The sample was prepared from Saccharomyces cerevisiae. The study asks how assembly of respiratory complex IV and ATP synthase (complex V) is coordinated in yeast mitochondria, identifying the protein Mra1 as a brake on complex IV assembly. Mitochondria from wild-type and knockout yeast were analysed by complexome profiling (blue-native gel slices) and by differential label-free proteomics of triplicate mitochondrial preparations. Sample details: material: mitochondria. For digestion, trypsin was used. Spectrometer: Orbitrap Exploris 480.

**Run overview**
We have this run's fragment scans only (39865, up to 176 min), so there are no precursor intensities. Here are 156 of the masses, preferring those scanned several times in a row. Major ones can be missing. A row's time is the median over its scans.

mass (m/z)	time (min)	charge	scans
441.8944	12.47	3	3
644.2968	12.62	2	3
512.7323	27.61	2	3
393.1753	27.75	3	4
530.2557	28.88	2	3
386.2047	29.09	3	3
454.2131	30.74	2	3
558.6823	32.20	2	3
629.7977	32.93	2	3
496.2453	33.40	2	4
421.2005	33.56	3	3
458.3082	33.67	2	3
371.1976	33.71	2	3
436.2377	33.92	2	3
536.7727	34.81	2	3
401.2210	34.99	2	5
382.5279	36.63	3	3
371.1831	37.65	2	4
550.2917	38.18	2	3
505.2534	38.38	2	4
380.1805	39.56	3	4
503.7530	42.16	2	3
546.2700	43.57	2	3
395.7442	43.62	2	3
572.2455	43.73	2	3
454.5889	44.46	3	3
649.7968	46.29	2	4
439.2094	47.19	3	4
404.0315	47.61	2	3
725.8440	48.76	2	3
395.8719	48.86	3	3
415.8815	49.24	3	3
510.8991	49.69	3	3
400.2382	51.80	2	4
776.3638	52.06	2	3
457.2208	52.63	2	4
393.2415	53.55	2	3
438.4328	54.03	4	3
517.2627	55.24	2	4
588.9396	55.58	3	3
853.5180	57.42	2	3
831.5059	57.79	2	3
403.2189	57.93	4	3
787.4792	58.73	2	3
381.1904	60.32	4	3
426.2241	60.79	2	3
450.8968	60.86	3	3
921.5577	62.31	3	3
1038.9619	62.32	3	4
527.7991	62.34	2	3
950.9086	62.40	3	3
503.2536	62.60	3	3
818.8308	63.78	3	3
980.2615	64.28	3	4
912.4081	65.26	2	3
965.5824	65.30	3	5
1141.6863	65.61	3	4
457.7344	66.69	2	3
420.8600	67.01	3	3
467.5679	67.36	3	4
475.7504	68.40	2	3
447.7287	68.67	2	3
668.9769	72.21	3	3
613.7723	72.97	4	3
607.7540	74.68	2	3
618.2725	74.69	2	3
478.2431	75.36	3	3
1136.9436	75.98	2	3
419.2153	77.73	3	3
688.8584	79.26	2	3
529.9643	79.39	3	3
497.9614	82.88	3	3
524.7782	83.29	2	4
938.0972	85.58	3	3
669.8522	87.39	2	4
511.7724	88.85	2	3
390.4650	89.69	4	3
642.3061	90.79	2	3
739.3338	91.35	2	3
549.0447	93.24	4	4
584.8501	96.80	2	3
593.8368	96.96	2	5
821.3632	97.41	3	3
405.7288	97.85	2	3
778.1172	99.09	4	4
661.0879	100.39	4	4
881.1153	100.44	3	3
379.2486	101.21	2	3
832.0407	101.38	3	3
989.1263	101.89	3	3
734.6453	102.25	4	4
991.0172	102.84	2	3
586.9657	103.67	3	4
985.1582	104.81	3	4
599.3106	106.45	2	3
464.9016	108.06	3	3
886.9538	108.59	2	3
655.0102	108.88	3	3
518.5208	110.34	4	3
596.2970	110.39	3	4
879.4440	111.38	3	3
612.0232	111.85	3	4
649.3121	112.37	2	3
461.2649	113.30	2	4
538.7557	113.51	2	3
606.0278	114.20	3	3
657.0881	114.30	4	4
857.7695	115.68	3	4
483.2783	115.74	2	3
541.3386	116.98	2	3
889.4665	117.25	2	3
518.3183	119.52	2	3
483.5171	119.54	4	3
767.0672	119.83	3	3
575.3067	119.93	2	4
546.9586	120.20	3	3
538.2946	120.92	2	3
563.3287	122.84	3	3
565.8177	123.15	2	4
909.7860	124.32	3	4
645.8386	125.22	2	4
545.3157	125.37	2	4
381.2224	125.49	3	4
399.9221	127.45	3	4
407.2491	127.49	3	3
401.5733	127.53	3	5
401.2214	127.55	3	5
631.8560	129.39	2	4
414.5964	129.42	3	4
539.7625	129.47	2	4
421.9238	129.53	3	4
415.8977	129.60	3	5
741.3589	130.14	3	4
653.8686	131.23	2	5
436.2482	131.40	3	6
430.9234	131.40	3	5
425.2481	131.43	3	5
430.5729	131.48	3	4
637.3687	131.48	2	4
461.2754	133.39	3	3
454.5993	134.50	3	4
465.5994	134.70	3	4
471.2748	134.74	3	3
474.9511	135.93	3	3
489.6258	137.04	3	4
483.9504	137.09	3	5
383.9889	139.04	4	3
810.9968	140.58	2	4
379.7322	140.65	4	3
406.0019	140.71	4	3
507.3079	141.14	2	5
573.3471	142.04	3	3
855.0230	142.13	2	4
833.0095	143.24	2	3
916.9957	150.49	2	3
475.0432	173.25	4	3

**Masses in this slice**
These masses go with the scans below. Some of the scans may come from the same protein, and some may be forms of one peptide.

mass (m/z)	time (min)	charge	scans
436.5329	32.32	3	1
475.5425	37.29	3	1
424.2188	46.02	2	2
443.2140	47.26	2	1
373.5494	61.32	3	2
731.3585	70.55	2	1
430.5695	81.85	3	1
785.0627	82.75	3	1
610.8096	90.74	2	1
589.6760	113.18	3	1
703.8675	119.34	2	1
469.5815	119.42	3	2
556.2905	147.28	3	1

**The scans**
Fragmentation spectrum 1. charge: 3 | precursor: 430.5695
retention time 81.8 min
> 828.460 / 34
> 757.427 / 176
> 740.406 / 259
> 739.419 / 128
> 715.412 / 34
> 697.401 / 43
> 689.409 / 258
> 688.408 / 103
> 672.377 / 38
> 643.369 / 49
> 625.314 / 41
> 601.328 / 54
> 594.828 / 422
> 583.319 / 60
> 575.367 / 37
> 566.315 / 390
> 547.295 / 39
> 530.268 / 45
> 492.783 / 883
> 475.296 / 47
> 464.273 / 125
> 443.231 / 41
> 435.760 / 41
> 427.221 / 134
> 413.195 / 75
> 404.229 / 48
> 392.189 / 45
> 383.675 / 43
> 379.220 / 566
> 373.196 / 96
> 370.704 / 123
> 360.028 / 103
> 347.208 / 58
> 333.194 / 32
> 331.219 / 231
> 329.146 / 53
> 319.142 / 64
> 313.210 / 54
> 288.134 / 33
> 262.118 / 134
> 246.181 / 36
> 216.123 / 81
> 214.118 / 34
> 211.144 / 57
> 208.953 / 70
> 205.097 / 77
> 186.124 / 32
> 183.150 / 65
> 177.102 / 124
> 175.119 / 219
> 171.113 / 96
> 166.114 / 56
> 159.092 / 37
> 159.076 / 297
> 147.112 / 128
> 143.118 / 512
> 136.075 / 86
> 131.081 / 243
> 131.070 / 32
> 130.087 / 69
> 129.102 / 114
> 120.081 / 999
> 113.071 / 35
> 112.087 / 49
Assignment: TGFGGIPITDRR
Probability: 99%
From: Cytochrome c oxidase assembly protein COX11, mitochondrial (COX11, P19516)
Annotation:
> 828.460 / 34 <unknown>
> 757.427 / 176 <y6>
> 740.406 / 259 <y6-NH3>
> 739.419 / 128 <y6-H2O>
> 715.412 / 34 <unknown>
> 697.401 / 43 <unknown>
> 689.409 / 258 <unknown>
> 688.408 / 103 <unknown>
> 672.377 / 38 <unknown>
> 643.369 / 49 <unknown>
> 625.314 / 41 <unknown>
> 601.328 / 54 <unknown>
> 594.828 / 422 <y11²⁺>
> 583.319 / 60 <internal PITDR>
> 575.367 / 37 <unknown>
> 566.315 / 390 <y10²⁺>
> 547.295 / 39 <y4>
> 530.268 / 45 <y4-NH3>
> 492.783 / 883 <y9²⁺>
> 475.296 / 47 <unknown>
> 464.273 / 125 <y8²⁺>
> 443.231 / 41 <unknown>
> 435.760 / 41 <y7²⁺>
> 427.221 / 134 <internal PITD>
> 413.195 / 75 <unknown>
> 404.229 / 48 <unknown>
> 392.189 / 45 <unknown>
> 383.675 / 43 <unknown>
> 379.220 / 566 <y6²⁺>
> 373.196 / 96 <unknown>
> 370.704 / 123 <y6-NH3²⁺>
> 360.028 / 103 <unknown>
> 347.208 / 58 <unknown>
> 333.194 / 32 <unknown>
> 331.219 / 231 <y2>
> 329.146 / 53 <unknown>
> 319.142 / 64 <internal GFGG>
> 313.210 / 54 <y2-H2O>
> 288.134 / 33 <b3-H2O>
> 262.118 / 134 <internal GFG>
> 246.181 / 36 <unknown>
> 216.123 / 81 <unknown>
> 214.118 / 34 <unknown>
> 211.144 / 57 <internal IP>
> 208.953 / 70 <unknown>
> 205.097 / 77 <internal GF>
> 186.124 / 32 <unknown>
> 183.150 / 65 <internal IP-CO>
> 177.102 / 124 <internal GF-CO>
> 175.119 / 219 <y1>
> 171.113 / 96 <internal GI>
> 166.114 / 56 <y2²⁺>
> 159.092 / 37 <unknown>
> 159.076 / 297 <b2>
> 147.112 / 128 <unknown>
> 143.118 / 512 <internal GI-CO>
> 136.075 / 86 <unknown>
> 131.081 / 243 <a2>
> 131.070 / 32 <unknown>
> 130.087 / 69 <unknown>
> 129.102 / 114 <unknown>
> 120.081 / 999 <imm F>
> 113.071 / 35 <unknown>
> 112.087 / 49 <imm R-NH3>

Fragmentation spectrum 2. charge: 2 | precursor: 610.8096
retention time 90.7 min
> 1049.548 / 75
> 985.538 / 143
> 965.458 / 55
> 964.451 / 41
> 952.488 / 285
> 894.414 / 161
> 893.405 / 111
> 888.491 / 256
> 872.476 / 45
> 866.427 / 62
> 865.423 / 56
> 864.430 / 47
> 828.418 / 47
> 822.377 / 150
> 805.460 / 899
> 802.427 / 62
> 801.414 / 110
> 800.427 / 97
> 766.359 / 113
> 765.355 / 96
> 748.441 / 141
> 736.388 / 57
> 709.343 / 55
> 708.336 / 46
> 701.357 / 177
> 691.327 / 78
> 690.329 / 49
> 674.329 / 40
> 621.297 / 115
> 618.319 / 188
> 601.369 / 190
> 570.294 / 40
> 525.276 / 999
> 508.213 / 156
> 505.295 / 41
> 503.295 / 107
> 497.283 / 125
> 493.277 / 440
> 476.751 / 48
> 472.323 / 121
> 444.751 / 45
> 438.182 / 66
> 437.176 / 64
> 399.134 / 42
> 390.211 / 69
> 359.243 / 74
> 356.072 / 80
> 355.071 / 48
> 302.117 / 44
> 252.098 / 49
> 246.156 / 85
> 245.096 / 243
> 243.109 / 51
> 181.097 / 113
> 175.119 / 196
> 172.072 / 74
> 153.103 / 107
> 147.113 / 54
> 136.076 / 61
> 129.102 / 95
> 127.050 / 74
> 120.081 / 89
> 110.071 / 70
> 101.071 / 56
Assignment: GNPM(ox)GFEIIAR
Probability: 99%
From: Ribosome assembly protein RSM22, mitochondrial (RSM22, P36056)
Annotation:
> 1049.548 / 75 <y9>
> 985.538 / 143 <unknown>
> 965.458 / 55 <unknown>
> 964.451 / 41 <unknown>
> 952.488 / 285 <y8>
> 894.414 / 161 <unknown>
> 893.405 / 111 <unknown>
> 888.491 / 256 <y8-CH4SO>
> 872.476 / 45 <unknown>
> 866.427 / 62 <unknown>
> 865.423 / 56 <unknown>
> 864.430 / 47 <unknown>
> 828.418 / 47 <unknown>
> 822.377 / 150 <unknown>
> 805.460 / 899 <y7>
> 802.427 / 62 <unknown>
> 801.414 / 110 <unknown>
> 800.427 / 97 <unknown>
> 766.359 / 113 <unknown>
> 765.355 / 96 <unknown>
> 748.441 / 141 <y6>
> 736.388 / 57 <unknown>
> 709.343 / 55 <unknown>
> 708.336 / 46 <unknown>
> 701.357 / 177 <unknown>
> 691.327 / 78 <unknown>
> 690.329 / 49 <unknown>
> 674.329 / 40 <unknown>
> 621.297 / 115 <unknown>
> 618.319 / 188 <unknown>
> 601.369 / 190 <y5>
> 570.294 / 40 <unknown>
> 525.276 / 999 <y9²⁺>
> 508.213 / 156 <unknown>
> 505.295 / 41 <unknown>
> 503.295 / 107 <unknown>
> 497.283 / 125 <unknown>
> 493.277 / 440 <y9-CH4SO²⁺>
> 476.751 / 48 <y8²⁺>
> 472.323 / 121 <y4>
> 444.751 / 45 <y8-CH4SO²⁺>
> 438.182 / 66 <unknown>
> 437.176 / 64 <unknown>
> 399.134 / 42 <b4-NH3>
> 390.211 / 69 <unknown>
> 359.243 / 74 <y3>
> 356.072 / 80 <unknown>
> 355.071 / 48 <unknown>
> 302.117 / 44 <internal PM(ox)G>
> 252.098 / 49 <b3-NH3>
> 246.156 / 85 <y2>
> 245.096 / 243 <internal PM(ox)>
> 243.109 / 51 <unknown>
> 181.097 / 113 <unknown>
> 175.119 / 196 <y1>
> 172.072 / 74 <b2>
> 153.103 / 107 <unknown>
> 147.113 / 54 <unknown>
> 136.076 / 61 <unknown>
> 129.102 / 95 <unknown>
> 127.050 / 74 <unknown>
> 120.081 / 89 <imm F>
> 110.071 / 70 <unknown>
> 101.071 / 56 <unknown>

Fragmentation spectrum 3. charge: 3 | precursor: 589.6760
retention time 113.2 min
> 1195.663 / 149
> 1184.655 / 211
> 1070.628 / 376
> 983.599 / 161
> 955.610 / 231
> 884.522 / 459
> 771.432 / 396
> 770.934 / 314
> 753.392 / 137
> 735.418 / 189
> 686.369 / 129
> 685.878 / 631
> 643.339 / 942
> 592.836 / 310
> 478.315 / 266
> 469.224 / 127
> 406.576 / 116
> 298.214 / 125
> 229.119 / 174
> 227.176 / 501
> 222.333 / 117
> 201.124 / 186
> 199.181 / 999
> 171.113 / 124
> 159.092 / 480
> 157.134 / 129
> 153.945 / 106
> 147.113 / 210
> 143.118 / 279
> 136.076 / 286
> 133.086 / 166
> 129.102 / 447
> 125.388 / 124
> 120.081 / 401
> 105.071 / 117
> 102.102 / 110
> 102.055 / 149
Assignment: ILAVWNSVIKPGDNIK
Probability: 99%
From: Meiotic sister-chromatid recombination protein 6, mitochondrial (MSC6, Q08818)
Annotation:
> 1195.663 / 149 <unknown>
> 1184.655 / 211 <y11>
> 1070.628 / 376 <y10>
> 983.599 / 161 <y9>
> 955.610 / 231 <unknown>
> 884.522 / 459 <y8>
> 771.432 / 396 <y7>
> 770.934 / 314 <y14²⁺>
> 753.392 / 137 <unknown>
> 735.418 / 189 <y13²⁺>
> 686.369 / 129 <unknown>
> 685.878 / 631 <y12²⁺>
> 643.339 / 942 <y6>
> 592.836 / 310 <y11²⁺>
> 478.315 / 266 <unknown>
> 469.224 / 127 <unknown>
> 406.576 / 116 <unknown>
> 298.214 / 125 <b3>
> 229.119 / 174 <unknown>
> 227.176 / 501 <b2>
> 222.333 / 117 <unknown>
> 201.124 / 186 <unknown>
> 199.181 / 999 <a2>
> 171.113 / 124 <internal AV>
> 159.092 / 480 <imm W>
> 157.134 / 129 <unknown>
> 153.945 / 106 <unknown>
> 147.113 / 210 <y1>
> 143.118 / 279 <internal AV-CO>
> 136.076 / 286 <unknown>
> 133.086 / 166 <unknown>
> 129.102 / 447 <y1-H2O>
> 125.388 / 124 <unknown>
> 120.081 / 401 <unknown>
> 105.071 / 117 <unknown>
> 102.102 / 110 <unknown>
> 102.055 / 149 <unknown>

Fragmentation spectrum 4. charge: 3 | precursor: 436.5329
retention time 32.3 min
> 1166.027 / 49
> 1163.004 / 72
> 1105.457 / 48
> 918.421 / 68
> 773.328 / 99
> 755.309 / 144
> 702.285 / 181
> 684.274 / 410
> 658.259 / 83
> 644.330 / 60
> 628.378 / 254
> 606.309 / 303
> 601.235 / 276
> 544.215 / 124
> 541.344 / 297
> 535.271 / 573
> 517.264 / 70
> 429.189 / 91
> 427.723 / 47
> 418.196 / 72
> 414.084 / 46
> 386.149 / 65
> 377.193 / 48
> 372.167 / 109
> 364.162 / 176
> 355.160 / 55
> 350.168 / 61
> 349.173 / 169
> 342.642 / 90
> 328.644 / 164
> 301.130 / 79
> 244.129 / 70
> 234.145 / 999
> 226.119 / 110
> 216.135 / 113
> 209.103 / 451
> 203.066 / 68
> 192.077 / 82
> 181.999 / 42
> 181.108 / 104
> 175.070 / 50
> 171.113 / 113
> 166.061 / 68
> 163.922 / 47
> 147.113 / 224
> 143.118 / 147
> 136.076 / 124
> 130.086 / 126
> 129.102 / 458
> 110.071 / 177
Assignment: AHYGDGTAVSDSK
Probability: 99%
From: Cytochrome c oxidase assembly protein COX11, mitochondrial (COX11, P19516)
Annotation:
> 1166.027 / 49 <unknown>
> 1163.004 / 72 <unknown>
> 1105.457 / 48 <unknown>
> 918.421 / 68 <y10-H2O>
> 773.328 / 99 <b8>
> 755.309 / 144 <b8-H2O>
> 702.285 / 181 <b7>
> 684.274 / 410 <b7-H2O>
> 658.259 / 83 <unknown>
> 644.330 / 60 <unknown>
> 628.378 / 254 <unknown>
> 606.309 / 303 <y6>
> 601.235 / 276 <b6>
> 544.215 / 124 <b5>
> 541.344 / 297 <unknown>
> 535.271 / 573 <y5>
> 517.264 / 70 <y5-H2O>
> 429.189 / 91 <b4>
> 427.723 / 47 <unknown>
> 418.196 / 72 <y4-H2O>
> 414.084 / 46 <unknown>
> 386.149 / 65 <unknown>
> 377.193 / 48 <unknown>
> 372.167 / 109 <b3>
> 364.162 / 176 <unknown>
> 355.160 / 55 <unknown>
> 350.168 / 61 <unknown>
> 349.173 / 169 <y3>
> 342.642 / 90 <b7-H2O²⁺>
> 328.644 / 164 <unknown>
> 301.130 / 79 <internal HY>
> 244.129 / 70 <unknown>
> 234.145 / 999 <y2>
> 226.119 / 110 <unknown>
> 216.135 / 113 <y2-H2O>
> 209.103 / 451 <b2>
> 203.066 / 68 <internal SD>
> 192.077 / 82 <unknown>
> 181.999 / 42 <unknown>
> 181.108 / 104 <a2>
> 175.070 / 50 <internal SD-CO>
> 171.113 / 113 <internal AV>
> 166.061 / 68 <unknown>
> 163.922 / 47 <unknown>
> 147.113 / 224 <y1>
> 143.118 / 147 <internal AV-CO>
> 136.076 / 124 <imm Y>
> 130.086 / 126 <y1-NH3>
> 129.102 / 458 <y1-H2O>
> 110.071 / 177 <imm H>

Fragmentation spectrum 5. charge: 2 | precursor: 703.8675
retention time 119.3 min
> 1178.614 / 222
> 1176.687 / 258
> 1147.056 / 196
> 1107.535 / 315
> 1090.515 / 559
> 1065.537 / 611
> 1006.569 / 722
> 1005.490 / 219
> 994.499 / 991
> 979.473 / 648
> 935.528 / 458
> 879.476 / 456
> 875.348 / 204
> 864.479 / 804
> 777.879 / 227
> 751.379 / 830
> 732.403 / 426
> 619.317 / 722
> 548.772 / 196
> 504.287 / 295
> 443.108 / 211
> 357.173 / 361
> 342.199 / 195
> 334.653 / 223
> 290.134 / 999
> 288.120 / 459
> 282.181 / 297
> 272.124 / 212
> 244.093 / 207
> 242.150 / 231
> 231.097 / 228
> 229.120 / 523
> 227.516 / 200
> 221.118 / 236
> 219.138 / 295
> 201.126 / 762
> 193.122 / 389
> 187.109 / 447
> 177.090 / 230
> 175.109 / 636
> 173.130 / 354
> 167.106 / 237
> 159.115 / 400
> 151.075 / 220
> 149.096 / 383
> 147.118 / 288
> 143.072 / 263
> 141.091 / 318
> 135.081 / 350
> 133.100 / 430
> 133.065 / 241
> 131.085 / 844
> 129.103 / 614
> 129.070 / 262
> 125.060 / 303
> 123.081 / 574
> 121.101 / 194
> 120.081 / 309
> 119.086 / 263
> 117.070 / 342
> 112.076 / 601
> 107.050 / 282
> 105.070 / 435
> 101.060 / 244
Assignment: LDLADFIDSNKR
Probability: 99%
From: Ribosome assembly protein RSM22, mitochondrial (RSM22, P36056)
Annotation:
> 1178.614 / 222 <y10>
> 1176.687 / 258 <unknown>
> 1147.056 / 196 <unknown>
> 1107.535 / 315 <unknown>
> 1090.515 / 559 <unknown>
> 1065.537 / 611 <y9>
> 1006.569 / 722 <unknown>
> 1005.490 / 219 <unknown>
> 994.499 / 991 <y8>
> 979.473 / 648 <unknown>
> 935.528 / 458 <unknown>
> 879.476 / 456 <y7>
> 875.348 / 204 <unknown>
> 864.479 / 804 <unknown>
> 777.879 / 227 <unknown>
> 751.379 / 830 <unknown>
> 732.403 / 426 <y6>
> 619.317 / 722 <y5>
> 548.772 / 196 <unknown>
> 504.287 / 295 <y4>
> 443.108 / 211 <unknown>
> 357.173 / 361 <unknown>
> 342.199 / 195 <b3>
> 334.653 / 223 <unknown>
> 290.134 / 999 <unknown>
> 288.120 / 459 <unknown>
> 282.181 / 297 <unknown>
> 272.124 / 212 <unknown>
> 244.093 / 207 <unknown>
> 242.150 / 231 <unknown>
> 231.097 / 228 <unknown>
> 229.120 / 523 <b2>
> 227.516 / 200 <unknown>
> 221.118 / 236 <unknown>
> 219.138 / 295 <unknown>
> 201.126 / 762 <a2>
> 193.122 / 389 <unknown>
> 187.109 / 447 <unknown>
> 177.090 / 230 <unknown>
> 175.109 / 636 <unknown>
> 173.130 / 354 <unknown>
> 167.106 / 237 <unknown>
> 159.115 / 400 <unknown>
> 151.075 / 220 <unknown>
> 149.096 / 383 <unknown>
> 147.118 / 288 <unknown>
> 143.072 / 263 <unknown>
> 141.091 / 318 <unknown>
> 135.081 / 350 <unknown>
> 133.100 / 430 <unknown>
> 133.065 / 241 <unknown>
> 131.085 / 844 <unknown>
> 129.103 / 614 <unknown>
> 129.070 / 262 <unknown>
> 125.060 / 303 <unknown>
> 123.081 / 574 <unknown>
> 121.101 / 194 <unknown>
> 120.081 / 309 <imm F>
> 119.086 / 263 <unknown>
> 117.070 / 342 <unknown>
> 112.076 / 601 <unknown>
> 107.050 / 282 <unknown>
> 105.070 / 435 <unknown>
> 101.060 / 244 <unknown>

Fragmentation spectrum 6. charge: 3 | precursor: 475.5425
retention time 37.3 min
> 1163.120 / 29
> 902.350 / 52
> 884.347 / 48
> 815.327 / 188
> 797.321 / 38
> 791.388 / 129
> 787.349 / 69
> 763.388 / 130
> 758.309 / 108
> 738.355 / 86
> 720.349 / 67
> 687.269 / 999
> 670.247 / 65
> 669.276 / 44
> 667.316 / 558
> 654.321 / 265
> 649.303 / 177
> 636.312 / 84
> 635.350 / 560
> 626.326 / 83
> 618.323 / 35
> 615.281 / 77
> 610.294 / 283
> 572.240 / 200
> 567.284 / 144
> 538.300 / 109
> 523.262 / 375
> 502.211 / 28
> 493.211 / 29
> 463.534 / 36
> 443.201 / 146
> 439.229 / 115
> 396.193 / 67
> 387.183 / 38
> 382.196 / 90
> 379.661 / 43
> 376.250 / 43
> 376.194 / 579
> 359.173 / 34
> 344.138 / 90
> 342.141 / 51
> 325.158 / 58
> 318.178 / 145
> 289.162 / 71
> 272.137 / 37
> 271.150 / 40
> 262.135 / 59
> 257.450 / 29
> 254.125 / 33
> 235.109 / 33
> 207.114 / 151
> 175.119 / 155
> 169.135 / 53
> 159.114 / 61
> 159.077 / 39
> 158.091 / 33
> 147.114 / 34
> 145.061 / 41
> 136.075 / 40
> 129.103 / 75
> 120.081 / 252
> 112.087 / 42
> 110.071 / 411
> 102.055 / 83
Assignment: NRGDEDAGSFSNR
Probability: 99%
From: Large ribosomal subunit protein uL22m (MRPL22, P53881)
Annotation:
> 1163.120 / 29 <unknown>
> 902.350 / 52 <unknown>
> 884.347 / 48 <b9-H2O>
> 815.327 / 188 <b8>
> 797.321 / 38 <b8-H2O>
> 791.388 / 129 <unknown>
> 787.349 / 69 <unknown>
> 763.388 / 130 <unknown>
> 758.309 / 108 <b7>
> 738.355 / 86 <y7>
> 720.349 / 67 <y7-H2O>
> 687.269 / 999 <b6>
> 670.247 / 65 <b6-NH3>
> 669.276 / 44 <unknown>
> 667.316 / 558 <y6>
> 654.321 / 265 <unknown>
> 649.303 / 177 <y6-H2O>
> 636.312 / 84 <unknown>
> 635.350 / 560 <unknown>
> 626.326 / 83 <unknown>
> 618.323 / 35 <unknown>
> 615.281 / 77 <unknown>
> 610.294 / 283 <y5>
> 572.240 / 200 <b5>
> 567.284 / 144 <unknown>
> 538.300 / 109 <unknown>
> 523.262 / 375 <y4>
> 502.211 / 28 <unknown>
> 493.211 / 29 <unknown>
> 463.534 / 36 <unknown>
> 443.201 / 146 <b4>
> 439.229 / 115 <unknown>
> 396.193 / 67 <unknown>
> 387.183 / 38 <unknown>
> 382.196 / 90 <unknown>
> 379.661 / 43 <b7²⁺>
> 376.250 / 43 <unknown>
> 376.194 / 579 <y3>
> 359.173 / 34 <unknown>
> 344.138 / 90 <b6²⁺>
> 342.141 / 51 <unknown>
> 325.158 / 58 <y6-H2O²⁺>
> 318.178 / 145 <unknown>
> 289.162 / 71 <y2>
> 272.137 / 37 <y2-NH3>
> 271.150 / 40 <b2>
> 262.135 / 59 <y4²⁺>
> 257.450 / 29 <unknown>
> 254.125 / 33 <b2-NH3>
> 235.109 / 33 <internal SF>
> 207.114 / 151 <internal SF-CO>
> 175.119 / 155 <y1>
> 169.135 / 53 <unknown>
> 159.114 / 61 <unknown>
> 159.077 / 39 <unknown>
> 158.091 / 33 <y1-NH3>
> 147.114 / 34 <unknown>
> 145.061 / 41 <internal GS>
> 136.075 / 40 <unknown>
> 129.103 / 75 <unknown>
> 120.081 / 252 <imm F>
> 112.087 / 42 <imm R-NH3>
> 110.071 / 411 <unknown>
> 102.055 / 83 <imm E>
Probably co-isolated: RPSPESHPVTYR/3 at m/z 475.91, with y3 = 439.229; y4 = 538.300; b5 = 567.284; y5 = 635.350; b6 = 654.321

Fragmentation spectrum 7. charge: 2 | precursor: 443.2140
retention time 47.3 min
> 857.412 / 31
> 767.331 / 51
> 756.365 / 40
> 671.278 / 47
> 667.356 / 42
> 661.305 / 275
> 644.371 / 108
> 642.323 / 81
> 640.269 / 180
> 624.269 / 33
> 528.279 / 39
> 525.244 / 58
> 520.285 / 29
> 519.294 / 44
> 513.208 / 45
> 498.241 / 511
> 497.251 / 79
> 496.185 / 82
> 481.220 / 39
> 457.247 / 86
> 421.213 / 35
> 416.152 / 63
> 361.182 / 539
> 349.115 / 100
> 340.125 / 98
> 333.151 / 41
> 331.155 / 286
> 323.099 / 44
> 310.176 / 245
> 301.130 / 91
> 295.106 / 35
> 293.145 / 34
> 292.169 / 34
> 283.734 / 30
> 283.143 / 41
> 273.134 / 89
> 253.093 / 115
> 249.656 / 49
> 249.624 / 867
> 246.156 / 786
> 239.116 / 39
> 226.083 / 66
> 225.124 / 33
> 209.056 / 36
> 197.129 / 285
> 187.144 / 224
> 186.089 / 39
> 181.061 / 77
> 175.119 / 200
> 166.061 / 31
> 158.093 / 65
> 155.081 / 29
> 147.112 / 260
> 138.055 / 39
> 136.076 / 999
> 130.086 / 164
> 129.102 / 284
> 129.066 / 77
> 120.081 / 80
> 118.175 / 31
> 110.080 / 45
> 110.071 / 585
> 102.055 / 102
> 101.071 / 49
Assignment: (pyro)-QIYHDAR
Probability: 98%
From: Ribosome assembly protein RSM22, mitochondrial (RSM22, P36056)
Annotation:
> 857.412 / 31 <unknown>
> 767.331 / 51 <unknown>
> 756.365 / 40 <unknown>
> 671.278 / 47 <unknown>
> 667.356 / 42 <unknown>
> 661.305 / 275 <y5>
> 644.371 / 108 <unknown>
> 642.323 / 81 <unknown>
> 640.269 / 180 <b5>
> 624.269 / 33 <unknown>
> 528.279 / 39 <unknown>
> 525.244 / 58 <b4>
> 520.285 / 29 <unknown>
> 519.294 / 44 <unknown>
> 513.208 / 45 <unknown>
> 498.241 / 511 <y4>
> 497.251 / 79 <a4>
> 496.185 / 82 <unknown>
> 481.220 / 39 <y4-NH3>
> 457.247 / 86 <unknown>
> 421.213 / 35 <unknown>
> 416.152 / 63 <internal YHD>
> 361.182 / 539 <y3>
> 349.115 / 100 <unknown>
> 340.125 / 98 <unknown>
> 333.151 / 41 <unknown>
> 331.155 / 286 <y5²⁺>
> 323.099 / 44 <unknown>
> 310.176 / 245 <unknown>
> 301.130 / 91 <internal YH>
> 295.106 / 35 <unknown>
> 293.145 / 34 <unknown>
> 292.169 / 34 <unknown>
> 283.734 / 30 <unknown>
> 283.143 / 41 <unknown>
> 273.134 / 89 <internal YH-CO>
> 253.093 / 115 <internal HD>
> 249.656 / 49 <unknown>
> 249.624 / 867 <y4²⁺>
> 246.156 / 786 <y2>
> 239.116 / 39 <unknown>
> 226.083 / 66 <unknown>
> 225.124 / 33 <b2>
> 209.056 / 36 <unknown>
> 197.129 / 285 <a2>
> 187.144 / 224 <unknown>
> 186.089 / 39 <unknown>
> 181.061 / 77 <unknown>
> 175.119 / 200 <y1>
> 166.061 / 31 <unknown>
> 158.093 / 65 <y1-NH3>
> 155.081 / 29 <unknown>
> 147.112 / 260 <unknown>
> 138.055 / 39 <unknown>
> 136.076 / 999 <imm Y>
> 130.086 / 164 <unknown>
> 129.102 / 284 <unknown>
> 129.066 / 77 <unknown>
> 120.081 / 80 <unknown>
> 118.175 / 31 <unknown>
> 110.080 / 45 <unknown>
> 110.071 / 585 <imm H>
> 102.055 / 102 <unknown>
> 101.071 / 49 <imm Q>

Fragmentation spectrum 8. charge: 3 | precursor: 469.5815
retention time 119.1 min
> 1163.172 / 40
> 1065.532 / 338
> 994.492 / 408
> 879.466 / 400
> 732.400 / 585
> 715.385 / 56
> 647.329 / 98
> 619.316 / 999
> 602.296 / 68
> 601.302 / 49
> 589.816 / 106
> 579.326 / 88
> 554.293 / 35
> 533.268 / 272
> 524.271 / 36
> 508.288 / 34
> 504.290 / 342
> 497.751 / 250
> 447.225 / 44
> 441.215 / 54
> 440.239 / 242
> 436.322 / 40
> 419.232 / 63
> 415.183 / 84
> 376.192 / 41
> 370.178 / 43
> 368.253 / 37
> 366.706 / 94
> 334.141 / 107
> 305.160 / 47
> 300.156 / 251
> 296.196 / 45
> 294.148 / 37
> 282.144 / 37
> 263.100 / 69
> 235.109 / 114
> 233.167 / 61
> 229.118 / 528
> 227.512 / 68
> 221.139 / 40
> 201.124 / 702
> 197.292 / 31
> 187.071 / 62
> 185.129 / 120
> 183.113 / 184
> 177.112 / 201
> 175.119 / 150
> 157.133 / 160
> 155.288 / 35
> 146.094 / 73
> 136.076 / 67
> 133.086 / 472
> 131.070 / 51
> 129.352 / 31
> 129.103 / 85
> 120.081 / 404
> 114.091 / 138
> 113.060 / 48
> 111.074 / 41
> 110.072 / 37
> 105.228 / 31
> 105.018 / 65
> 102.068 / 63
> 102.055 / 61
Same neutral mass as scan 5, in a different charge state and at about the same time. The peaks in common include scan 5's b2, y4, y5, y6, y7, y8 and y9.
Assignment: LDLADFIDSNKR
Probability: 99%
From: Ribosome assembly protein RSM22, mitochondrial (RSM22, P36056)
Annotation:
> 1163.172 / 40 <unknown>
> 1065.532 / 338 <y9>
> 994.492 / 408 <y8>
> 879.466 / 400 <y7>
> 732.400 / 585 <y6>
> 715.385 / 56 <unknown>
> 647.329 / 98 <y11²⁺>
> 619.316 / 999 <y5>
> 602.296 / 68 <y5-NH3>
> 601.302 / 49 <y5-H2O>
> 589.816 / 106 <y10²⁺>
> 579.326 / 88 <unknown>
> 554.293 / 35 <unknown>
> 533.268 / 272 <y9²⁺>
> 524.271 / 36 <y9-H2O²⁺>
> 508.288 / 34 <unknown>
> 504.290 / 342 <y4>
> 497.751 / 250 <y8²⁺>
> 447.225 / 44 <internal LADF>
> 441.215 / 54 <unknown>
> 440.239 / 242 <y7²⁺>
> 436.322 / 40 <unknown>
> 419.232 / 63 <unknown>
> 415.183 / 84 <internal DLAD>
> 376.192 / 41 <unknown>
> 370.178 / 43 <unknown>
> 368.253 / 37 <unknown>
> 366.706 / 94 <y6²⁺>
> 334.141 / 107 <internal ADF>
> 305.160 / 47 <unknown>
> 300.156 / 251 <internal DLA>
> 296.196 / 45 <unknown>
> 294.148 / 37 <unknown>
> 282.144 / 37 <unknown>
> 263.100 / 69 <unknown>
> 235.109 / 114 <unknown>
> 233.167 / 61 <unknown>
> 229.118 / 528 <b2>
> 227.512 / 68 <unknown>
> 221.139 / 40 <unknown>
> 201.124 / 702 <a2>
> 197.292 / 31 <unknown>
> 187.071 / 62 <internal AD>
> 185.129 / 120 <internal LA>
> 183.113 / 184 <unknown>
> 177.112 / 201 <unknown>
> 175.119 / 150 <y1>
> 157.133 / 160 <internal LA-CO>
> 155.288 / 35 <unknown>
> 146.094 / 73 <unknown>
> 136.076 / 67 <unknown>
> 133.086 / 472 <unknown>
> 131.070 / 51 <unknown>
> 129.352 / 31 <unknown>
> 129.103 / 85 <unknown>
> 120.081 / 404 <imm F>
> 114.091 / 138 <unknown>
> 113.060 / 48 <unknown>
> 111.074 / 41 <unknown>
> 110.072 / 37 <unknown>
> 105.228 / 31 <unknown>
> 105.018 / 65 <unknown>
> 102.068 / 63 <unknown>
> 102.055 / 61 <unknown>

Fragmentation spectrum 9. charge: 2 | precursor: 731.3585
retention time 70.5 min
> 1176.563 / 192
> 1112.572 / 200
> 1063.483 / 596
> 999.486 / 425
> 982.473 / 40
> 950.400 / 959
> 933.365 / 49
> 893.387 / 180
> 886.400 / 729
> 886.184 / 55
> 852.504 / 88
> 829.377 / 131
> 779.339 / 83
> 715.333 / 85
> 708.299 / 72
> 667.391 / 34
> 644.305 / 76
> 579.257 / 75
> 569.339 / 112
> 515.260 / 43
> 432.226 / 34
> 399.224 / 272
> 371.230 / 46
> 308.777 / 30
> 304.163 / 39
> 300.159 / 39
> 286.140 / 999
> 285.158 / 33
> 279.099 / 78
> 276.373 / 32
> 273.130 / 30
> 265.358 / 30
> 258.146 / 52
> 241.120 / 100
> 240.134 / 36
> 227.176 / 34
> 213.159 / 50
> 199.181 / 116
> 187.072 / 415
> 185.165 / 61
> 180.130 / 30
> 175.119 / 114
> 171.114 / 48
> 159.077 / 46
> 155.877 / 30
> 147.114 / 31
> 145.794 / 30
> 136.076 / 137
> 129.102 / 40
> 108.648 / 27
Assignment: DAVILGNAEM(ox)QER
Probability: 90%
From: Ribosome assembly protein RSM22, mitochondrial (RSM22, P36056)
Annotation:
> 1176.563 / 192 <y10>
> 1112.572 / 200 <y10-CH4SO>
> 1063.483 / 596 <y9>
> 999.486 / 425 <y9-CH4SO>
> 982.473 / 40 <unknown>
> 950.400 / 959 <y8>
> 933.365 / 49 <y8-NH3>
> 893.387 / 180 <y7>
> 886.400 / 729 <y8-CH4SO>
> 886.184 / 55 <unknown>
> 852.504 / 88 <unknown>
> 829.377 / 131 <y7-CH4SO>
> 779.339 / 83 <y6>
> 715.333 / 85 <y6-CH4SO>
> 708.299 / 72 <y5>
> 667.391 / 34 <unknown>
> 644.305 / 76 <y5-CH4SO>
> 579.257 / 75 <y4>
> 569.339 / 112 <b6>
> 515.260 / 43 <y4-CH4SO>
> 432.226 / 34 <y3>
> 399.224 / 272 <b4>
> 371.230 / 46 <a4>
> 308.777 / 30 <unknown>
> 304.163 / 39 <y2>
> 300.159 / 39 <unknown>
> 286.140 / 999 <b3>
> 285.158 / 33 <internal LGN>
> 279.099 / 78 <unknown>
> 276.373 / 32 <unknown>
> 273.130 / 30 <unknown>
> 265.358 / 30 <unknown>
> 258.146 / 52 <a3>
> 241.120 / 100 <unknown>
> 240.134 / 36 <unknown>
> 227.176 / 34 <internal IL>
> 213.159 / 50 <internal VI>
> 199.181 / 116 <internal IL-CO>
> 187.072 / 415 <b2>
> 185.165 / 61 <internal VI-CO>
> 180.130 / 30 <unknown>
> 175.119 / 114 <y1>
> 171.114 / 48 <internal AV>
> 159.077 / 46 <a2>
> 155.877 / 30 <unknown>
> 147.114 / 31 <unknown>
> 145.794 / 30 <unknown>
> 136.076 / 137 <unknown>
> 129.102 / 40 <unknown>
> 108.648 / 27 <unknown>

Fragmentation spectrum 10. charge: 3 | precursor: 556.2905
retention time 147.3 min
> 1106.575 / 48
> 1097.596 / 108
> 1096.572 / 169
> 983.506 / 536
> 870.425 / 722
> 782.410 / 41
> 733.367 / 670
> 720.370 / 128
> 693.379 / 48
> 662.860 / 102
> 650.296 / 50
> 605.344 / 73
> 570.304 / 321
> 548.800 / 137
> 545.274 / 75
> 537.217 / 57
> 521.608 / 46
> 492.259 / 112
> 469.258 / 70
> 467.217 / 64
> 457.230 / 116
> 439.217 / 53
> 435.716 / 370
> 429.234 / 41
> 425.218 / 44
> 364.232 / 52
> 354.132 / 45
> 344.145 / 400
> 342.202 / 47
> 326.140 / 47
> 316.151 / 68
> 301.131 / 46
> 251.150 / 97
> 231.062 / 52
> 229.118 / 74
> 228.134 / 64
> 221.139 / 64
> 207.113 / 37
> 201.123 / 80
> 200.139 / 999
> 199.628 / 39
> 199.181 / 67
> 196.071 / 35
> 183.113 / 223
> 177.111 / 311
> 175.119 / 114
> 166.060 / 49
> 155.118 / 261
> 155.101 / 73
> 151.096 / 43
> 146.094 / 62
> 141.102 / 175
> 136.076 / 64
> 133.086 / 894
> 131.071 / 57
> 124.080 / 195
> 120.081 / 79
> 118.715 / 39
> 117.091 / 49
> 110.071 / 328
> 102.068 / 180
Assignment: NIDDIILHYTFFR
Probability: 99%
From: Cytochrome c oxidase assembly protein COX11, mitochondrial (COX11, P19516)
Annotation:
> 1106.575 / 48 <unknown>
> 1097.596 / 108 <unknown>
> 1096.572 / 169 <unknown>
> 983.506 / 536 <y7>
> 870.425 / 722 <y6>
> 782.410 / 41 <unknown>
> 733.367 / 670 <y5>
> 720.370 / 128 <y11²⁺>
> 693.379 / 48 <unknown>
> 662.860 / 102 <y10²⁺>
> 650.296 / 50 <unknown>
> 605.344 / 73 <y9²⁺>
> 570.304 / 321 <y4>
> 548.800 / 137 <y8²⁺>
> 545.274 / 75 <unknown>
> 537.217 / 57 <unknown>
> 521.608 / 46 <unknown>
> 492.259 / 112 <y7²⁺>
> 469.258 / 70 <y3>
> 467.217 / 64 <unknown>
> 457.230 / 116 <internal IDDI>
> 439.217 / 53 <unknown>
> 435.716 / 370 <y6²⁺>
> 429.234 / 41 <unknown>
> 425.218 / 44 <unknown>
> 364.232 / 52 <internal ILH>
> 354.132 / 45 <unknown>
> 344.145 / 400 <internal IDD>
> 342.202 / 47 <internal DII>
> 326.140 / 47 <unknown>
> 316.151 / 68 <unknown>
> 301.131 / 46 <internal HY>
> 251.150 / 97 <internal LH>
> 231.062 / 52 <internal DD>
> 229.118 / 74 <internal ID>
> 228.134 / 64 <b2>
> 221.139 / 64 <unknown>
> 207.113 / 37 <unknown>
> 201.123 / 80 <internal ID-CO>
> 200.139 / 999 <a2>
> 199.628 / 39 <unknown>
> 199.181 / 67 <unknown>
> 196.071 / 35 <unknown>
> 183.113 / 223 <unknown>
> 177.111 / 311 <unknown>
> 175.119 / 114 <y1>
> 166.060 / 49 <unknown>
> 155.118 / 261 <unknown>
> 155.101 / 73 <unknown>
> 151.096 / 43 <unknown>
> 146.094 / 62 <unknown>
> 141.102 / 175 <unknown>
> 136.076 / 64 <imm Y>
> 133.086 / 894 <unknown>
> 131.071 / 57 <unknown>
> 124.080 / 195 <unknown>
> 120.081 / 79 <imm F>
> 118.715 / 39 <unknown>
> 117.091 / 49 <unknown>
> 110.071 / 328 <imm H>
> 102.068 / 180 <unknown>

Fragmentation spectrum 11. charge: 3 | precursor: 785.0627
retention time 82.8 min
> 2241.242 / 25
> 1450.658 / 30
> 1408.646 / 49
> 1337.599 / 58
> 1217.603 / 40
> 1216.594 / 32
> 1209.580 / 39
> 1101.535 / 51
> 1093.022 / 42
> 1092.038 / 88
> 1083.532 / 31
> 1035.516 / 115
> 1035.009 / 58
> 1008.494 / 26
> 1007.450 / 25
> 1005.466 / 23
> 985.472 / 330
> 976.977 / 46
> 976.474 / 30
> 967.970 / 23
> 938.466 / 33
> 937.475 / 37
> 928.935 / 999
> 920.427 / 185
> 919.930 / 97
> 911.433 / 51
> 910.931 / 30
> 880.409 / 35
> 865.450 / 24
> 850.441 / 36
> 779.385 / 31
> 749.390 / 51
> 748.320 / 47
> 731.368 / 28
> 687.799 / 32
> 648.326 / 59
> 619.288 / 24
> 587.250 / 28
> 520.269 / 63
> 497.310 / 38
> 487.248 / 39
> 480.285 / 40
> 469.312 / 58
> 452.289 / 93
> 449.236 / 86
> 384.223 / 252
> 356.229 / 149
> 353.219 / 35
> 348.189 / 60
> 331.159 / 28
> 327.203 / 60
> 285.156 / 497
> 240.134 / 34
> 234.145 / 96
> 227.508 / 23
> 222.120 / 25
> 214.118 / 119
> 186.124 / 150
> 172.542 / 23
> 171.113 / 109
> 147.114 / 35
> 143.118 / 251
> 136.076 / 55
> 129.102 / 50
Assignment: GINVLPSYRDETASTTQATNSK
Probability: 99%
From: Ribosome assembly protein RSM22, mitochondrial (RSM22, P36056)
Annotation:
> 2241.242 / 25 <unknown>
> 1450.658 / 30 <unknown>
> 1408.646 / 49 <unknown>
> 1337.599 / 58 <unknown>
> 1217.603 / 40 <unknown>
> 1216.594 / 32 <unknown>
> 1209.580 / 39 <unknown>
> 1101.535 / 51 <unknown>
> 1093.022 / 42 <unknown>
> 1092.038 / 88 <y20²⁺>
> 1083.532 / 31 <y20-NH3²⁺>
> 1035.516 / 115 <y19²⁺ M+1>
> 1035.009 / 58 <y19²⁺>
> 1008.494 / 26 <y10>
> 1007.450 / 25 <unknown>
> 1005.466 / 23 <unknown>
> 985.472 / 330 <y18²⁺>
> 976.977 / 46 <y18-NH3²⁺>
> 976.474 / 30 <y18-H2O²⁺>
> 967.970 / 23 <unknown>
> 938.466 / 33 <unknown>
> 937.475 / 37 <y9>
> 928.935 / 999 <y17²⁺>
> 920.427 / 185 <y9-NH3>
> 919.930 / 97 <y17-H2O²⁺>
> 911.433 / 51 <unknown>
> 910.931 / 30 <unknown>
> 880.409 / 35 <y16²⁺>
> 865.450 / 24 <unknown>
> 850.441 / 36 <y8>
> 779.385 / 31 <precursor-NH3³⁺>
> 749.390 / 51 <y7>
> 748.320 / 47 <unknown>
> 731.368 / 28 <y7-H2O>
> 687.799 / 32 <unknown>
> 648.326 / 59 <y6>
> 619.288 / 24 <internal PSYRD>
> 587.250 / 28 <unknown>
> 520.269 / 63 <y5>
> 497.310 / 38 <b5>
> 487.248 / 39 <unknown>
> 480.285 / 40 <b5-NH3>
> 469.312 / 58 <a5>
> 452.289 / 93 <unknown>
> 449.236 / 86 <y4>
> 384.223 / 252 <b4>
> 356.229 / 149 <a4>
> 353.219 / 35 <unknown>
> 348.189 / 60 <y3>
> 331.159 / 28 <y3-NH3>
> 327.203 / 60 <internal INV>
> 285.156 / 497 <b3>
> 240.134 / 34 <unknown>
> 234.145 / 96 <y2>
> 227.508 / 23 <unknown>
> 222.120 / 25 <unknown>
> 214.118 / 119 <internal NV>
> 186.124 / 150 <internal NV-CO>
> 172.542 / 23 <unknown>
> 171.113 / 109 <b2>
> 147.114 / 35 <y1>
> 143.118 / 251 <a2>
> 136.076 / 55 <imm Y>
> 129.102 / 50 <y1-H2O>

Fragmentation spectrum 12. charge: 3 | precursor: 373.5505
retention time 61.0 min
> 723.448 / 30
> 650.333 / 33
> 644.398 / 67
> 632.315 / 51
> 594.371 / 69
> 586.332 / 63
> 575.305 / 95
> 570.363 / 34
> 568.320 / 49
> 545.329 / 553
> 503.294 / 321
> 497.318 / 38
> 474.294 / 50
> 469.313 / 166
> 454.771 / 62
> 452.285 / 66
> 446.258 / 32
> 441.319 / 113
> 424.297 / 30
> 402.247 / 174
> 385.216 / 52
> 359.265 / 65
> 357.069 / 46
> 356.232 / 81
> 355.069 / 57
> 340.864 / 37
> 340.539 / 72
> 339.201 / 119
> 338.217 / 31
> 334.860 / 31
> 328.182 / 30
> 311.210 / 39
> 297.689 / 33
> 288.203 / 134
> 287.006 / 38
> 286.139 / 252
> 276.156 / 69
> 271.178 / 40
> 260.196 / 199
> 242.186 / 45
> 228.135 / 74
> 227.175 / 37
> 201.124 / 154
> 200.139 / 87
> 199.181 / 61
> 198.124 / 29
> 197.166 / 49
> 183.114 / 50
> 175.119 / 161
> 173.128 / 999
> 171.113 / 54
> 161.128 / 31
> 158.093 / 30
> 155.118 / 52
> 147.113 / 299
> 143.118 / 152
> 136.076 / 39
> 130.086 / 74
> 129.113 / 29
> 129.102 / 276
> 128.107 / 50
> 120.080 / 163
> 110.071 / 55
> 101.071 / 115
Assignment: KINIM(ox)TNLR
Probability: 99%
From: Ribosome assembly protein RSM22, mitochondrial (RSM22, P36056)
Annotation:
> 723.448 / 30 <unknown>
> 650.333 / 33 <y5>
> 644.398 / 67 <unknown>
> 632.315 / 51 <y5-H2O>
> 594.371 / 69 <unknown>
> 586.332 / 63 <y5-CH4SO>
> 575.305 / 95 <unknown>
> 570.363 / 34 <unknown>
> 568.320 / 49 <unknown>
> 545.329 / 553 <unknown>
> 503.294 / 321 <y4>
> 497.318 / 38 <unknown>
> 474.294 / 50 <unknown>
> 469.313 / 166 <b4>
> 454.771 / 62 <unknown>
> 452.285 / 66 <b4-NH3>
> 446.258 / 32 <unknown>
> 441.319 / 113 <a4>
> 424.297 / 30 <unknown>
> 402.247 / 174 <y3>
> 385.216 / 52 <y3-NH3>
> 359.265 / 65 <unknown>
> 357.069 / 46 <unknown>
> 356.232 / 81 <b3>
> 355.069 / 57 <unknown>
> 340.864 / 37 <unknown>
> 340.539 / 72 <unknown>
> 339.201 / 119 <b3-NH3>
> 338.217 / 31 <b3-H2O>
> 334.860 / 31 <unknown>
> 328.182 / 30 <unknown>
> 311.210 / 39 <unknown>
> 297.689 / 33 <unknown>
> 288.203 / 134 <y2>
> 287.006 / 38 <unknown>
> 286.139 / 252 <unknown>
> 276.156 / 69 <unknown>
> 271.178 / 40 <y2-NH3>
> 260.196 / 199 <unknown>
> 242.186 / 45 <b2>
> 228.135 / 74 <unknown>
> 227.175 / 37 <unknown>
> 201.124 / 154 <unknown>
> 200.139 / 87 <unknown>
> 199.181 / 61 <unknown>
> 198.124 / 29 <unknown>
> 197.166 / 49 <unknown>
> 183.114 / 50 <unknown>
> 175.119 / 161 <y1>
> 173.128 / 999 <unknown>
> 171.113 / 54 <unknown>
> 161.128 / 31 <unknown>
> 158.093 / 30 <y1-NH3>
> 155.118 / 52 <unknown>
> 147.113 / 299 <unknown>
> 143.118 / 152 <unknown>
> 136.076 / 39 <unknown>
> 130.086 / 74 <unknown>
> 129.113 / 29 <imm R>
> 129.102 / 276 <unknown>
> 128.107 / 50 <unknown>
> 120.080 / 163 <unknown>
> 110.071 / 55 <unknown>
> 101.071 / 115 <unknown>

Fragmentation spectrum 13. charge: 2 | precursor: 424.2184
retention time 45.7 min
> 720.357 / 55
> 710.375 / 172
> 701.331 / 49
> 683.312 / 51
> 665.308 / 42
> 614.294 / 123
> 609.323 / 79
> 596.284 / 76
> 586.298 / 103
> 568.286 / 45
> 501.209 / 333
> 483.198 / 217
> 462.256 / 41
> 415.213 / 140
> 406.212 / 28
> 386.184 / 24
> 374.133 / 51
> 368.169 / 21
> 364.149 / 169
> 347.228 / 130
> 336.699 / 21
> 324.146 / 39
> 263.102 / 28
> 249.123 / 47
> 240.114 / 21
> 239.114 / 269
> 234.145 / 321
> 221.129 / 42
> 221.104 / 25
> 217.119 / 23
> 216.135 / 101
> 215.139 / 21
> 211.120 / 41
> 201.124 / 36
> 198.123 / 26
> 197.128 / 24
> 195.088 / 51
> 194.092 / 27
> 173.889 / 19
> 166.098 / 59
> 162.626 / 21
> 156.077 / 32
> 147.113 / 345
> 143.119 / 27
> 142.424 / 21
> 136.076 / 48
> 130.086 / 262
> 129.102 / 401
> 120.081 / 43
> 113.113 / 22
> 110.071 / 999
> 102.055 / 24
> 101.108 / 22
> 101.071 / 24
Assignment: HTFDISK
Probability: 99%
From: Cytochrome c oxidase assembly protein COX11, mitochondrial (COX11, P19516)
Annotation:
> 720.357 / 55 <unknown>
> 710.375 / 172 <y6>
> 701.331 / 49 <b6>
> 683.312 / 51 <b6-H2O>
> 665.308 / 42 <unknown>
> 614.294 / 123 <b5>
> 609.323 / 79 <y5>
> 596.284 / 76 <b5-H2O>
> 586.298 / 103 <a5>
> 568.286 / 45 <unknown>
> 501.209 / 333 <b4>
> 483.198 / 217 <b4-H2O>
> 462.256 / 41 <y4>
> 415.213 / 140 <precursor-H2O²⁺>
> 406.212 / 28 <unknown>
> 386.184 / 24 <b3>
> 374.133 / 51 <unknown>
> 368.169 / 21 <b3-H2O>
> 364.149 / 169 <internal TFD>
> 347.228 / 130 <y3>
> 336.699 / 21 <unknown>
> 324.146 / 39 <unknown>
> 263.102 / 28 <internal FD>
> 249.123 / 47 <internal TF>
> 240.114 / 21 <unknown>
> 239.114 / 269 <b2>
> 234.145 / 321 <y2>
> 221.129 / 42 <internal TF-CO>
> 221.104 / 25 <b2-H2O>
> 217.119 / 23 <y2-NH3>
> 216.135 / 101 <y2-H2O>
> 215.139 / 21 <unknown>
> 211.120 / 41 <a2>
> 201.124 / 36 <internal IS>
> 198.123 / 26 <unknown>
> 197.128 / 24 <unknown>
> 195.088 / 51 <unknown>
> 194.092 / 27 <unknown>
> 173.889 / 19 <unknown>
> 166.098 / 59 <unknown>
> 162.626 / 21 <unknown>
> 156.077 / 32 <unknown>
> 147.113 / 345 <y1>
> 143.119 / 27 <unknown>
> 142.424 / 21 <unknown>
> 136.076 / 48 <unknown>
> 130.086 / 262 <y1-NH3>
> 129.102 / 401 <y1-H2O>
> 120.081 / 43 <imm F>
> 113.113 / 22 <unknown>
> 110.071 / 999 <imm H>
> 102.055 / 24 <unknown>
> 101.108 / 22 <imm K>
> 101.071 / 24 <unknown>

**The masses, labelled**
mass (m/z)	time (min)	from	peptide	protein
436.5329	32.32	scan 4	AHYGDGTAVSDSK	COX11
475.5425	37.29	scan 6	NRGDEDAGSFSNR	MRPL22
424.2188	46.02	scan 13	HTFDISK	COX11
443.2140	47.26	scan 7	(pyro)-QIYHDAR	RSM22
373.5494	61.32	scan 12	KINIM(ox)TNLR	RSM22
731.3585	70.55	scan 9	DAVILGNAEM(ox)QER	RSM22
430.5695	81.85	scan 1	TGFGGIPITDRR	COX11
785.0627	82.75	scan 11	GINVLPSYRDETASTTQATNSK	RSM22
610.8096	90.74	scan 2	GNPM(ox)GFEIIAR	RSM22
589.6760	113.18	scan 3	ILAVWNSVIKPGDNIK	MSC6
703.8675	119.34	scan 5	LDLADFIDSNKR	RSM22
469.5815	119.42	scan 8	LDLADFIDSNKR	RSM22
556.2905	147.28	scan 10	NIDDIILHYTFFR	COX11

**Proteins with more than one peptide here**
- Scans 1, 4, 10 and 13: 4 peptides of Cytochrome c oxidase assembly protein COX11, mitochondrial (COX11, P19516). These scans cover residues 54-60, 114-125 and 242-267 of its 300 residues.
- Scans 2, 5, 7, 8, 9, 11 and 12: 6 peptides of Ribosome assembly protein RSM22, mitochondrial (RSM22, P36056). These scans cover residues 27-60, 192-204, 252-260, 312-322 and 531-537 of its 628 residues.